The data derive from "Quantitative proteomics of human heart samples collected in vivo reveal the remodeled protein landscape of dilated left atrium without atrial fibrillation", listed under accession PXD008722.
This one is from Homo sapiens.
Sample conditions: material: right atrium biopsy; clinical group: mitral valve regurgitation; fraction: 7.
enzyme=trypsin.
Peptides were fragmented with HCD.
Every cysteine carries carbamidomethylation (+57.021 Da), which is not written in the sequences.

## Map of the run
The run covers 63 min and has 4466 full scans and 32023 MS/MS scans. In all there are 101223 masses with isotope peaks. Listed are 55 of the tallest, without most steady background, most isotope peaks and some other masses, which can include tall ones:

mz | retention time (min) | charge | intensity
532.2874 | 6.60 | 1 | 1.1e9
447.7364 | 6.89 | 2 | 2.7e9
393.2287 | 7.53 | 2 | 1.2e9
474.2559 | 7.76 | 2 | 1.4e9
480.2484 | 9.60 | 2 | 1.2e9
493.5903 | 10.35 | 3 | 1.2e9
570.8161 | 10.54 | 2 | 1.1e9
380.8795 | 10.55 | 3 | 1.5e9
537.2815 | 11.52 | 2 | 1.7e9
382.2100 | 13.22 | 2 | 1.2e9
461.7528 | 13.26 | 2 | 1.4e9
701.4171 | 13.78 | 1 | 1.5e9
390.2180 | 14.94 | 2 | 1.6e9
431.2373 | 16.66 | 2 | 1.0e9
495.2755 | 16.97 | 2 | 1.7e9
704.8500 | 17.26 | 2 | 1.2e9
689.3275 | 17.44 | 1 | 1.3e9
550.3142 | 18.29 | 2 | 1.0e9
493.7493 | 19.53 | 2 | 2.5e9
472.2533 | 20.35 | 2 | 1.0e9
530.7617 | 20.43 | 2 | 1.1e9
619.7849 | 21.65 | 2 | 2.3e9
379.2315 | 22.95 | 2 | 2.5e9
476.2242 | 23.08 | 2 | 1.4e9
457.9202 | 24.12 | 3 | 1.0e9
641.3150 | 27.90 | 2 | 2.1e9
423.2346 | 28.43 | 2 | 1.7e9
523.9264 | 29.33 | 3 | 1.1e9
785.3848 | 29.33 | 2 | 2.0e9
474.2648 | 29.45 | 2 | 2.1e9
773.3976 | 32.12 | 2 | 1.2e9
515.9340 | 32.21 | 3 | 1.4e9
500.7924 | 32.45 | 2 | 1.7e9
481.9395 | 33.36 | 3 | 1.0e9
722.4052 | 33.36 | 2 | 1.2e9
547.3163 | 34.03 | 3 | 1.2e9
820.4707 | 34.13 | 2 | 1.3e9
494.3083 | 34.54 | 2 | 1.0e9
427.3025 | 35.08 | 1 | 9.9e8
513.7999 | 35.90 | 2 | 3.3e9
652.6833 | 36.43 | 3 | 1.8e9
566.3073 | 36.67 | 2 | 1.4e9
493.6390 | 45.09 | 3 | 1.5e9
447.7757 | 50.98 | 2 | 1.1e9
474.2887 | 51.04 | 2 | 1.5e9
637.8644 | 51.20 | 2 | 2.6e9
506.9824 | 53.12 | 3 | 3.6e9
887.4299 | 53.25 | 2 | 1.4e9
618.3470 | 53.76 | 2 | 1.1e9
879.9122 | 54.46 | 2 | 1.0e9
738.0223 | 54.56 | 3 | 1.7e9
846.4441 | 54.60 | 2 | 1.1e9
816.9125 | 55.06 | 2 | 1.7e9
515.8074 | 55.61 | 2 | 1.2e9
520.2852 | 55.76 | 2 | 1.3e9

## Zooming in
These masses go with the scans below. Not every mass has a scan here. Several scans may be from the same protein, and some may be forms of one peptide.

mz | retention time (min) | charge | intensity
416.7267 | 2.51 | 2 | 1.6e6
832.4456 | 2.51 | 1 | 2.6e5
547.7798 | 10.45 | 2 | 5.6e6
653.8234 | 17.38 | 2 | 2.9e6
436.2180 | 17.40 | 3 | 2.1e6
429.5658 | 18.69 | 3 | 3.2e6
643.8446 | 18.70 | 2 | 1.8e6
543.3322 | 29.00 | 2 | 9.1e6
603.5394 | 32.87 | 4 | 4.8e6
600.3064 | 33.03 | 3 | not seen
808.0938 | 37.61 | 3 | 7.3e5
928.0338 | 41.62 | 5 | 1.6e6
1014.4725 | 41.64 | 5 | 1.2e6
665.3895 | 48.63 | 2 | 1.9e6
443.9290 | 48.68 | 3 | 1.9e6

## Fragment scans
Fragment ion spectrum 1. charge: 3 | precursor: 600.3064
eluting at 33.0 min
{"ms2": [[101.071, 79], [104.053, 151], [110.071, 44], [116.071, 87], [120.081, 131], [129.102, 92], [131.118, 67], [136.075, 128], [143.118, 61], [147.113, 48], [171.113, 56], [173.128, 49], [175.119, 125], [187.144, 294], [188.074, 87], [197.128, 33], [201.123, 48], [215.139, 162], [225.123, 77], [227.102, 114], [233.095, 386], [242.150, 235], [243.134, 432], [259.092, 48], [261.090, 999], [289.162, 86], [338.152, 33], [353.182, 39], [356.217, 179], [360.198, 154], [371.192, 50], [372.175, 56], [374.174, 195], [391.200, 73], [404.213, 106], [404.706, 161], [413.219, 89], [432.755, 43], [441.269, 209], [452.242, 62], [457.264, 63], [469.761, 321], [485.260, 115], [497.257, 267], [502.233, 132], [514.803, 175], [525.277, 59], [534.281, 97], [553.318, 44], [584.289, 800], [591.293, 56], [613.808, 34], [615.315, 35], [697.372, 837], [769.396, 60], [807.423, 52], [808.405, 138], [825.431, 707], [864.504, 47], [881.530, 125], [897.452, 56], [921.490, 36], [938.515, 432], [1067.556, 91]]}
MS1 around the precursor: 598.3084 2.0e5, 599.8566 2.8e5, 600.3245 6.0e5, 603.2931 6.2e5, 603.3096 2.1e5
Likeliest peptide: TIEEVTDLQTDHQLR isolated at M+1 (likely, 75%) or other (unlikely, 25%)
Peak assignments: 101.071 is Imm-Q; 110.071 is Imm-H; 175.119 is y1; 187.144 is a2; 197.128 is b2-H2O; 215.139 is b2; 497.257 is y8-NH3^2; 553.318 is y4; 613.808 is y10^2; 769.396 is y6; 897.452 is y7

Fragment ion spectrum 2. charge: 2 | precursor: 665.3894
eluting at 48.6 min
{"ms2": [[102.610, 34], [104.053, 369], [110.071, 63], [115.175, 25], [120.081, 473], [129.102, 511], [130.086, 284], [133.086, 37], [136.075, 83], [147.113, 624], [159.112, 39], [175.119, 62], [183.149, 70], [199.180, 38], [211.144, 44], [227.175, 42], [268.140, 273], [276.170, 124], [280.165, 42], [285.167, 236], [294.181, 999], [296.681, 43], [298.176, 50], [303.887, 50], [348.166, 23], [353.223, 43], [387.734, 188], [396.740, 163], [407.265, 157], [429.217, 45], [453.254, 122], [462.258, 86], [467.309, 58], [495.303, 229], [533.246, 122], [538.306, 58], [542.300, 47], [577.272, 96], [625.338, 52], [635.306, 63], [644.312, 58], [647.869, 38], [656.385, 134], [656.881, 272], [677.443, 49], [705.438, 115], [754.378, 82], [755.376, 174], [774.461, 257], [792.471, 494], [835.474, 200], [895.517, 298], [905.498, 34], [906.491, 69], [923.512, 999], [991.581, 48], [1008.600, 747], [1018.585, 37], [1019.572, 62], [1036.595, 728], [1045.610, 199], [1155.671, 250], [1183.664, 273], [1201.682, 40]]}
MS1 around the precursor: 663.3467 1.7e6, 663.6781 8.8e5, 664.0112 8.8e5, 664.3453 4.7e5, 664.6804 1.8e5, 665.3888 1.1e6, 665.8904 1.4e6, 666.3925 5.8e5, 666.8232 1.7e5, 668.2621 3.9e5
Likeliest peptide: QRPIPLSMIFK (confident, 99%)
Peak assignments: 104.053 is Imm-M; 120.081 is Imm-F; 129.102 is y1-H2O; 130.086 is y1-NH3; 147.113 is y1; 183.149 is internal-PI-CO; 211.144 is internal-PI; 268.140 is b2-NH3; 276.170 is y2-H2O; 280.165 is internal-PLS-H2O; 285.167 is b2; 294.181 is y2; 296.681 is b5^2; 298.176 is internal-PLS; 353.223 is b6^2; 387.734 is b7-H2O^2; 396.740 is b7^2; 407.265 is y3; 429.217 is internal-PLSM; 453.254 is b8-H2O^2; 462.258 is b8^2; 467.309 is a4; 495.303 is b4; 538.306 is y4; 542.300 is internal-PLSMI; 625.338 is y5; 656.385 is precursor-H2O^2; 656.881 is precursor-NH3^2; 677.443 is a6; 705.438 is b6; 774.461 is b7-H2O; 792.471 is b7; 835.474 is y7; 895.517 is a8; 905.498 is b8-H2O; 906.491 is b8-NH3; 923.512 is b8; 1008.600 is a9; 1018.585 is b9-H2O; 1019.572 is b9-NH3; 1036.595 is b9; 1045.610 is y9; 1155.671 is a10; 1183.664 is b10

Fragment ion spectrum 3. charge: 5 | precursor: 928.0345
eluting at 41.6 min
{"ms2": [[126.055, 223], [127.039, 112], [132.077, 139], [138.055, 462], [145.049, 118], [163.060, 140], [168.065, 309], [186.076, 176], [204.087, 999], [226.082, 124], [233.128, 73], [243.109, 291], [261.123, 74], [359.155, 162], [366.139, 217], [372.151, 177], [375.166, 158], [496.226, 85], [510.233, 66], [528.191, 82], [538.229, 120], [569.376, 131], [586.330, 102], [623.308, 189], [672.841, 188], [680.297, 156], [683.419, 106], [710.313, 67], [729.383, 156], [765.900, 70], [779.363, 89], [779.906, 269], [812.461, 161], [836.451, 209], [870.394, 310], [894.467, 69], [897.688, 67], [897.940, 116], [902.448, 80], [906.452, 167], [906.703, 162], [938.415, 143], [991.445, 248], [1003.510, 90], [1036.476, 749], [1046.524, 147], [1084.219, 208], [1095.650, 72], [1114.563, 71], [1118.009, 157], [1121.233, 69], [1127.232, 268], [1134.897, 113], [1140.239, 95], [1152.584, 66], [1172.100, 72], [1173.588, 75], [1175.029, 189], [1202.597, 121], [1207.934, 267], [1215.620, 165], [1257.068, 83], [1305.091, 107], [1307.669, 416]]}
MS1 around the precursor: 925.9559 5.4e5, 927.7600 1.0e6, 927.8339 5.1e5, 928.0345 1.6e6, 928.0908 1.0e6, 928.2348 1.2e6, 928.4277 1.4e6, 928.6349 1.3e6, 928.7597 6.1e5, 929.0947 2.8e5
Likeliest peptide: NQELEDNVHISPN[+1216.4229]GSIITIVGTRPSNHGTYR isolated at M+1 (probable, 90%)
Peak assignments: 138.055 is oxonium HexNAc fragment; 168.065 is oxonium HexNAc-2H2O; 186.076 is oxonium HexNAc-H2O; 204.087 is oxonium HexNAc; 226.082 is b2-NH3; 243.109 is b2; 366.139 is oxonium HexHexNAc; 372.151 is b3; 528.191 is oxonium Hex2HexNAc; 623.308 is y11^2; 672.841 is y12^2; 729.383 is y13^2; 779.906 is y14^2; 836.451 is y15^2; 1140.239 is Y0^3; 1207.934 is Y1^3

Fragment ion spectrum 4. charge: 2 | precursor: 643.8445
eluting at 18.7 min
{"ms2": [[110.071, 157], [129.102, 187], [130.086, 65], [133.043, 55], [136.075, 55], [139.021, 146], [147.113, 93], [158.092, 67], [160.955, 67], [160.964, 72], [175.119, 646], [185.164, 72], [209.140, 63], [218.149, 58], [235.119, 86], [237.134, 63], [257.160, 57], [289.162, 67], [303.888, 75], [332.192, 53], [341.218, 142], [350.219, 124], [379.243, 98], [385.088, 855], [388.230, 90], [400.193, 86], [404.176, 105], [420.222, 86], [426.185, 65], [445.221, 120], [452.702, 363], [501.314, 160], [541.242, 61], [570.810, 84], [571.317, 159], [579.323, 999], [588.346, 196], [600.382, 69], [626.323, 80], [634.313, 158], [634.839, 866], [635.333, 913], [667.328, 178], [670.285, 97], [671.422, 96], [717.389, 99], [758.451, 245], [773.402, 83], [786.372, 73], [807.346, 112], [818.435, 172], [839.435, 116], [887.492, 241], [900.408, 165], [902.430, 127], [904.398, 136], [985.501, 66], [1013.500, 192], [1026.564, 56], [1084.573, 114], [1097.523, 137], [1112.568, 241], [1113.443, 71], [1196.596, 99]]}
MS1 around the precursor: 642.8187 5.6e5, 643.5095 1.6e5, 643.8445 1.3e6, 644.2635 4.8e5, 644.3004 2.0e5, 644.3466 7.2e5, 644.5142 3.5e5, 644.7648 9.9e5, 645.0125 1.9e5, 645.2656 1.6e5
Likeliest peptide: ENRESAVNLVR (confident, 99%)
Peak assignments: 158.092 is y1-NH3; 175.119 is y1; 257.160 is y2-NH3; 400.193 is b3; 501.314 is y4; 570.810 is y10-NH3^2; 579.323 is y10^2; 600.382 is y5; 634.839 is precursor-H2O^2; 635.333 is precursor-NH3^2; 670.285 is b6-NH3; 671.422 is y6; 758.451 is y7; 786.372 is b7; 887.492 is y8; 900.408 is b8; 985.501 is a9; 1013.500 is b9; 1026.564 is y9-NH3; 1084.573 is a10; 1112.568 is b10

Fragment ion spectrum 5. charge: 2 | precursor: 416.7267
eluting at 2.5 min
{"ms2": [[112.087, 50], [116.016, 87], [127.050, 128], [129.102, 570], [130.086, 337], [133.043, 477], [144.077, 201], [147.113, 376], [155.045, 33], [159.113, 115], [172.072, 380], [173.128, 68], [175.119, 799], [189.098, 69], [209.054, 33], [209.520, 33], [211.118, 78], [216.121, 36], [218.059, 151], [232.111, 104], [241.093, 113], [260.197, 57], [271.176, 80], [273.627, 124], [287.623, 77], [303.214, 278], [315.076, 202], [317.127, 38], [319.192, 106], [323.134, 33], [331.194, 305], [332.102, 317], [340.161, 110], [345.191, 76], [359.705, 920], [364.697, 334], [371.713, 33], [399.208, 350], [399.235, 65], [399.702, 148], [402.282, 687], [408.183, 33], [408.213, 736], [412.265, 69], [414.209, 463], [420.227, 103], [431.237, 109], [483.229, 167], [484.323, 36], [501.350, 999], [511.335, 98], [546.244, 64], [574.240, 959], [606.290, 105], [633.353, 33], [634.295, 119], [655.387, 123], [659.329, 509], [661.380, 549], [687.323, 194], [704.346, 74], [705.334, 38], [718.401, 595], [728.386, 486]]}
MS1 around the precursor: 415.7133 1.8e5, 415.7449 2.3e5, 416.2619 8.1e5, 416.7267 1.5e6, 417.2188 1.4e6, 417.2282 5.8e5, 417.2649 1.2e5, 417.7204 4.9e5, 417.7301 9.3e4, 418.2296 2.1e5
Likeliest peptide: NGCVVKR (confident, 99%)
Peak assignments: 112.087 is Imm-R-NH3; 133.043 is Imm-C(cam); 144.077 is a2; 155.045 is b2-NH3; 172.072 is b2; 175.119 is y1; 218.059 is internal-GC; 303.214 is y2; 315.076 is b3-NH3; 317.127 is internal-GCV; 331.194 is y5^2; 332.102 is b3; 359.705 is y6^2; 402.282 is y3; 408.213 is precursor-NH3^2; 484.323 is y4-NH3; 501.350 is y4; 661.380 is y5; 718.401 is y6

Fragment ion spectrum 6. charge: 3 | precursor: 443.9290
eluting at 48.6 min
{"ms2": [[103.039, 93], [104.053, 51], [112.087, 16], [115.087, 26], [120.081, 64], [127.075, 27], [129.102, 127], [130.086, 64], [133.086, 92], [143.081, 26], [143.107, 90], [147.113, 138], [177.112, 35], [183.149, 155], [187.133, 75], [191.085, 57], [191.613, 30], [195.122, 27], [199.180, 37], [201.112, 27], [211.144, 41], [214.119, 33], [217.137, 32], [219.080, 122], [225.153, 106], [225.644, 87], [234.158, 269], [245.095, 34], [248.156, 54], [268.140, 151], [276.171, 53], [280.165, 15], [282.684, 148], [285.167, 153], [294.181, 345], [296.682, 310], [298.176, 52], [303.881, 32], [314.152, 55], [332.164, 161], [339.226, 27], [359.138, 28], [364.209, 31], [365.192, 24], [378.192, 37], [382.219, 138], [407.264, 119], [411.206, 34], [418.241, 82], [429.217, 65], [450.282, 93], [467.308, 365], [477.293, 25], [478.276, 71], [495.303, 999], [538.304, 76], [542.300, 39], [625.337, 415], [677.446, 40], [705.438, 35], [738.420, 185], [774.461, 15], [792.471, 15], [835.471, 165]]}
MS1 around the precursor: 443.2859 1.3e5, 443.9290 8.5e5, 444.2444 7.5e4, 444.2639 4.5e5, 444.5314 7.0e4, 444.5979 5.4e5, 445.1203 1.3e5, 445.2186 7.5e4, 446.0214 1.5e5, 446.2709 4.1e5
Same neutral mass as scan 2, in a different charge state and at about the same time. The peaks in common include scan 2's b6, b7, y1, y2, y3, y4, y5 and y7.
Likeliest peptide: QRPIPLSMIFK (confident, 99%)
Peak assignments: 104.053 is Imm-M; 112.087 is Imm-R-NH3; 120.081 is Imm-F; 129.102 is y1-H2O; 130.086 is y1-NH3; 147.113 is y1; 183.149 is internal-PI-CO; 191.085 is internal-SM-CO; 191.613 is b3^2; 211.144 is internal-PI; 219.080 is internal-SM; 248.156 is b4^2; 268.140 is b2-NH3; 276.171 is y2-H2O; 280.165 is internal-PLS-H2O; 285.167 is b2; 294.181 is y2; 296.682 is b5^2; 298.176 is internal-PLS; 314.152 is internal-LSM-H2O; 332.164 is internal-LSM; 364.209 is b3-H2O; 365.192 is b3-NH3; 382.219 is b3; 407.264 is y3; 418.241 is y7^2; 429.217 is internal-PLSM; 467.308 is a4; 477.293 is b4-H2O; 478.276 is b4-NH3; 495.303 is b4; 538.304 is y4; 542.300 is internal-PLSMI; 625.337 is y5; 677.446 is a6; 705.438 is b6; 738.420 is y6; 774.461 is b7-H2O; 792.471 is b7; 835.471 is y7

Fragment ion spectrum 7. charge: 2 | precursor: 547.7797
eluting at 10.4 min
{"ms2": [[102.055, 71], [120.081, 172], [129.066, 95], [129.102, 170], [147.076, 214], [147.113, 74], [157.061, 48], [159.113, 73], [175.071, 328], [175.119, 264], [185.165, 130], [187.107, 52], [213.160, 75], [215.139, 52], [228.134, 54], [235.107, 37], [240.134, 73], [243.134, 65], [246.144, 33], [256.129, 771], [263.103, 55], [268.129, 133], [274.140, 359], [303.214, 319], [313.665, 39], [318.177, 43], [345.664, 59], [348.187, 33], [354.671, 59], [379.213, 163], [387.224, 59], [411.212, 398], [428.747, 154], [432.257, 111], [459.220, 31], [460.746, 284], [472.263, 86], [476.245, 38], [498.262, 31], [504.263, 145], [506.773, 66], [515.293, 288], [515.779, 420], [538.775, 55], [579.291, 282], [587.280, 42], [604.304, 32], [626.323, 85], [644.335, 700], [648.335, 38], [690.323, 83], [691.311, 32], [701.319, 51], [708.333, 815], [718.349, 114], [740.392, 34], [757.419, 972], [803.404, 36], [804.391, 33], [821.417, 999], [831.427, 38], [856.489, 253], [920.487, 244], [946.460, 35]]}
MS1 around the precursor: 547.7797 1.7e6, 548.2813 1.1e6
Likeliest peptide: SSVLEM[+15.9949]EKR (confident, 99%)
Peak assignments: 102.055 is Imm-E; 147.076 is a2; 157.061 is b2-H2O; 159.113 is internal-SV-CO; 175.071 is b2; 175.119 is y1; 185.165 is internal-VL-CO; 187.107 is internal-SV; 213.160 is internal-VL; 215.139 is internal-LE-CO; 243.134 is internal-LE; 246.144 is a3; 256.129 is b3-H2O; 274.140 is b3; 303.214 is y2; 345.664 is y5-H2O^2; 354.671 is y5^2; 379.213 is y6-CH4SO^2; 387.224 is b4; 411.212 is y6^2; 428.747 is y7-CH4SO^2; 432.257 is y3; 460.746 is y7^2; 472.263 is y8-CH4SO^2; 504.263 is y8^2; 515.293 is y4-CH4SO; 515.779 is precursor-CH4SO^2; 538.775 is precursor-H2O^2; 579.291 is y4; 644.335 is y5-CH4SO; 690.323 is y5-H2O; 691.311 is y5-NH3; 708.333 is y5; 757.419 is y6-CH4SO; 803.404 is y6-H2O; 804.391 is y6-NH3; 821.417 is y6; 856.489 is y7-CH4SO; 920.487 is y7

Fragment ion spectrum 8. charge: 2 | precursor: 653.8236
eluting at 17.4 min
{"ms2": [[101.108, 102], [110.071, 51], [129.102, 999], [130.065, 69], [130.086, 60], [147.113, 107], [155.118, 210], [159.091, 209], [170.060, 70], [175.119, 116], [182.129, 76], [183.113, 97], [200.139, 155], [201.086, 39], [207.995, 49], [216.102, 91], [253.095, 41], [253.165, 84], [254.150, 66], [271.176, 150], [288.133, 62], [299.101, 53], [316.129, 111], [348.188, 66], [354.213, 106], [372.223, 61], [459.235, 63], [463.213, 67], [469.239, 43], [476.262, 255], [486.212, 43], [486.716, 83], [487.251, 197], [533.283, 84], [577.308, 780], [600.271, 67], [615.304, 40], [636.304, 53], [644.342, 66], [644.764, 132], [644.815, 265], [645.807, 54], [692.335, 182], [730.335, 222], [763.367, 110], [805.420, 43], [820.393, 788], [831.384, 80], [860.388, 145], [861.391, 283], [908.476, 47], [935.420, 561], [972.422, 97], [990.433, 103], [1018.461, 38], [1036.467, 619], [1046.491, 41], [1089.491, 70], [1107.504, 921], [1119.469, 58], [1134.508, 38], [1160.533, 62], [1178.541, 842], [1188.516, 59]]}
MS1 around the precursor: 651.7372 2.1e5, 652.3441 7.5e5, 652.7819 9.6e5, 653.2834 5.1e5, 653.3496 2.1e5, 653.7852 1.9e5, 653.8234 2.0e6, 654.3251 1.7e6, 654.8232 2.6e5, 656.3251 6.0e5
Likeliest peptide: KAATDGADTPFGR (confident, 99%)
Peak assignments: 101.108 is a1; 175.119 is y1; 182.129 is b2-H2O; 183.113 is b2-NH3; 200.139 is b2; 253.165 is b3-H2O; 254.150 is b3-NH3; 271.176 is b3; 354.213 is b4-H2O; 372.223 is b4; 459.235 is y4-NH3; 469.239 is b5-H2O; 476.262 is y4; 487.251 is b5; 577.308 is y5; 615.304 is b7; 644.815 is precursor-H2O^2; 692.335 is y6; 730.335 is b8; 763.367 is y7; 820.393 is y8; 831.384 is b9; 935.420 is y9; 1018.461 is y10-H2O; 1036.467 is y10; 1089.491 is y11-H2O; 1107.504 is y11; 1160.533 is y12-H2O; 1178.541 is y12
Likely interfering peptide: WEEPYHDGGSK, charge 2, m/z 652.78; its peaks: 147.113 is y1; 316.129 is b2; 348.188 is y4; 463.213 is y5; 600.271 is y6; 860.388 is y8

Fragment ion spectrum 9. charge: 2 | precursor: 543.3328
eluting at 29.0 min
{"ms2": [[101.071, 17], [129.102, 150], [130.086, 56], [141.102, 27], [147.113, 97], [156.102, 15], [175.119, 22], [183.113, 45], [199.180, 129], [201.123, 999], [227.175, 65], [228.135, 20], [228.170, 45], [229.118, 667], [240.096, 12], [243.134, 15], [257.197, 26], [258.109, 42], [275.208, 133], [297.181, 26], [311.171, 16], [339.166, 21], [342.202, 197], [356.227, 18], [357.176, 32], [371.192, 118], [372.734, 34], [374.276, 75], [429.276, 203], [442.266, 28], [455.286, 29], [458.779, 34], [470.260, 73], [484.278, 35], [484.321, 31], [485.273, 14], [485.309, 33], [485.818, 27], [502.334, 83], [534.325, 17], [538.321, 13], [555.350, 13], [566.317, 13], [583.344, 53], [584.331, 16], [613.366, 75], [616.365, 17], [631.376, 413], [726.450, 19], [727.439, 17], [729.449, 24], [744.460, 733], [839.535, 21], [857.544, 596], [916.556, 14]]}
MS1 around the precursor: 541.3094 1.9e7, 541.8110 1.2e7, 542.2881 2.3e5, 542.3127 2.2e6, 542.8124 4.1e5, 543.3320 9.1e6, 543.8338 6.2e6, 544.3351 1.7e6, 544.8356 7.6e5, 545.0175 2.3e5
Likeliest peptide: DLLLEQVKK (confident, 99%)
Peak assignments: 101.071 is Imm-Q; 129.102 is y1-H2O; 130.086 is y1-NH3; 147.113 is y1; 199.180 is internal-LL-CO; 201.123 is a2; 227.175 is internal-LL; 228.135 is internal-QV; 228.170 is internal-VK; 229.118 is b2; 240.096 is internal-EQ-H2O; 243.134 is internal-LE; 257.197 is y2-H2O; 258.109 is internal-EQ; 275.208 is y2; 339.166 is internal-EQV-H2O; 342.202 is b3; 356.227 is internal-QVK; 357.176 is internal-EQV; 371.192 is internal-LEQ; 372.734 is y6^2; 374.276 is y3; 429.276 is y7^2; 455.286 is b4; 470.260 is internal-LEQV; 484.278 is internal-LLEQ; 484.321 is y4-H2O; 485.273 is internal-EQVK; 485.309 is y4-NH3; 485.818 is y8^2; 502.334 is y4; 534.325 is precursor-H2O^2; 566.317 is b5-H2O; 584.331 is b5; 613.366 is y5-H2O; 631.376 is y5; 726.450 is y6-H2O; 727.439 is y6-NH3; 744.460 is y6; 839.535 is y7-H2O; 857.544 is y7

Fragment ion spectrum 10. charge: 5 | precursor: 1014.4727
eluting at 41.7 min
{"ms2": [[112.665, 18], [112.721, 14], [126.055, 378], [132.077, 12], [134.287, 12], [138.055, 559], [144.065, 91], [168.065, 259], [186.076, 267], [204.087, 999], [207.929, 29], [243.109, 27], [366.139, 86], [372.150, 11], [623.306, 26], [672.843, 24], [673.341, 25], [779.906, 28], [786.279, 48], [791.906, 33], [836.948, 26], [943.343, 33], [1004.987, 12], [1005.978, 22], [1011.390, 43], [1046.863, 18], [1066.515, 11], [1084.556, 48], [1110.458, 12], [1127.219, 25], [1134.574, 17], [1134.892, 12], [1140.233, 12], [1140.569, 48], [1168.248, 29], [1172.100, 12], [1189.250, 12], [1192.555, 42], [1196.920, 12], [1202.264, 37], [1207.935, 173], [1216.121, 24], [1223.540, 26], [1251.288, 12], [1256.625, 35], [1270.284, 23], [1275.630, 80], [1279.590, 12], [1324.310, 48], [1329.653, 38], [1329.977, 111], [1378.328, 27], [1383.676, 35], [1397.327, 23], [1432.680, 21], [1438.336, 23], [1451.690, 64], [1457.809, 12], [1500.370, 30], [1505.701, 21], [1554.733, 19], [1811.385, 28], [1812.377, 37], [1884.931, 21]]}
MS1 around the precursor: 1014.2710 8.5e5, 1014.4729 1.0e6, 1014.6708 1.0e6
Likeliest peptide: NQELEDNVHISPN[+1647.6132]GSIITIVGTRPSNHGTYR isolated at M+2 (probable, 90%)
Peak assignments: 138.055 is oxonium HexNAc fragment; 144.065 is oxonium HexNAc fragment; 168.065 is oxonium HexNAc-2H2O; 186.076 is oxonium HexNAc-H2O; 204.087 is oxonium HexNAc; 243.109 is b2; 366.139 is oxonium HexHexNAc; 372.150 is b3; 623.306 is y11^2; 672.843 is y12^2; 673.341 is y12^2 iso1; 779.906 is y14^2; 1140.233 is Y0^3; 1140.569 is Y0^3 iso1; 1192.555 is b10; 1207.935 is Y1^3; 1256.625 is Y1+Fuc^3; 1275.630 is Y2^3; 1279.590 is b11; 1324.310 is Y2+Fuc^3; 1329.653 is Y3^3; 1329.977 is Y3^3 iso1; 1811.385 is Y1^2

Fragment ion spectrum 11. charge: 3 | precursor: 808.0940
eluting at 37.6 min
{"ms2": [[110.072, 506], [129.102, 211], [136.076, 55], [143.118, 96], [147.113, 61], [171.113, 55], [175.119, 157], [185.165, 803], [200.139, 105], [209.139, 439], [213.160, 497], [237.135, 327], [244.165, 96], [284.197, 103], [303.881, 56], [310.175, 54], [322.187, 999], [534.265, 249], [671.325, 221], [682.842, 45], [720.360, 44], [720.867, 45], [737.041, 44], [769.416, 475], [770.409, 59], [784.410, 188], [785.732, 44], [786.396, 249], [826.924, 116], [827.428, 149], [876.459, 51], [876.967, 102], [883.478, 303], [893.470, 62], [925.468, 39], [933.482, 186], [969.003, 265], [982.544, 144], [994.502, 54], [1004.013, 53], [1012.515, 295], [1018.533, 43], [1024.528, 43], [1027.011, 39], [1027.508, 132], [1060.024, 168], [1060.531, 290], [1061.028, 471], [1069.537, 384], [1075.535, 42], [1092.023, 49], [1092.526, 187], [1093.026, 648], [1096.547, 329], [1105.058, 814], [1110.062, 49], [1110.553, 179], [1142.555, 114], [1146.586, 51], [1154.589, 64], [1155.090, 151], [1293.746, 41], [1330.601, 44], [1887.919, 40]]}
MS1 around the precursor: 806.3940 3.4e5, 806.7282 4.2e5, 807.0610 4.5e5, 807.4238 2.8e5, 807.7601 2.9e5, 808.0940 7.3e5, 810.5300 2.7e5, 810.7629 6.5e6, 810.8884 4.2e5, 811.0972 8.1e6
Likeliest peptide: IVANSANVN[+0.9840]GRENVVVIHPDFR isolated at M+1 (possible, 55%) or IVANSANVNGREN[+0.9840]VVVIHPDFR isolated at M+1 (unlikely, 20%) or IVANSAN[+0.9840]VNGRENVVVIHPDFR isolated at M+1 (unlikely, 10%)
Peak assignments (top candidate): 110.072 is Imm-H; 143.118 is internal-VA-CO; 171.113 is internal-VA; 175.119 is y1; 185.165 is a2; 213.160 is b2; 284.197 is b3; 322.187 is y2; 534.265 is y4; 671.325 is y5; 720.360 is b14^2; 720.867 is b14^2 iso1; 737.041 is y20^3; 769.416 is b8; 784.410 is y6; 826.924 is y14^2; 827.428 is y14^2 iso1; 876.459 is y15^2; 876.967 is y15^2 iso1; 883.478 is y7; 933.482 is y16^2; 969.003 is y17^2; 982.544 is y8; 1004.013 is y18-NH3^2; 1012.515 is y18^2; 1060.531 is y19-H2O^2; 1061.028 is y19-NH3^2; 1069.537 is y19^2; 1096.547 is y20-NH3^2; 1105.058 is y20^2; 1154.589 is y21^2; 1155.090 is y21^2 iso1

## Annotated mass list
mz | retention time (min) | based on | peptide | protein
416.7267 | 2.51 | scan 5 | NGCVVKR | GPX4
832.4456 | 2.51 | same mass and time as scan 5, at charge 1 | NGCVVKR | GPX4
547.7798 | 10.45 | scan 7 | SSVLEM[+15.9949]EKR | PPP1R12B
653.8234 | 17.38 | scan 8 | KAATDGADTPFGR | PPP1R13L
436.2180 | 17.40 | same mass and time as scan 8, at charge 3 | KAATDGADTPFGR | PPP1R13L
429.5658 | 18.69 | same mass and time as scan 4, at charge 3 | ENRESAVNLVR | PPP1R12B
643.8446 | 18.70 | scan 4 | ENRESAVNLVR | PPP1R12B
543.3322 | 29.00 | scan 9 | DLLLEQVKK | PPP1R12B
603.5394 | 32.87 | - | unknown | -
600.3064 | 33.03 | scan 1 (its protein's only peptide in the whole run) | TIEEVTDLQTDHQLR isolated at M+1 (uncertain) | CFAP418, if the peptide is right (rests on one peptide)
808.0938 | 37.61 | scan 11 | IVANSANVN[+0.9840]GRENVVVIHPDFR isolated at M+1 (uncertain) | VWA8
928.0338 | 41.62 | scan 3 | NQELEDNVHISPN[+1216.4229]GSIITIVGTRPSNHGTYR isolated at M+1 | HSPG2
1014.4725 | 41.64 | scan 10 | NQELEDNVHISPN[+1647.6132]GSIITIVGTRPSNHGTYR isolated at M+2 | HSPG2
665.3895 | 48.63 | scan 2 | QRPIPLSMIFK | PPP1R13L
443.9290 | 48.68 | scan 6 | QRPIPLSMIFK | PPP1R13L

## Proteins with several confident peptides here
- Scans 2, 6 and 8: 2 peptides of RelA-associated inhibitor (PPP1R13L, Q8WUF5). These scans cover residues 87-99 and 367-377 of its 828 residues.
- Scans 4, 7 and 9: 3 peptides of Protein phosphatase 1 regulatory subunit 12B (PPP1R12B, O60237). These scans cover residues 171-179, 512-522 and 929-937 of its 982 residues.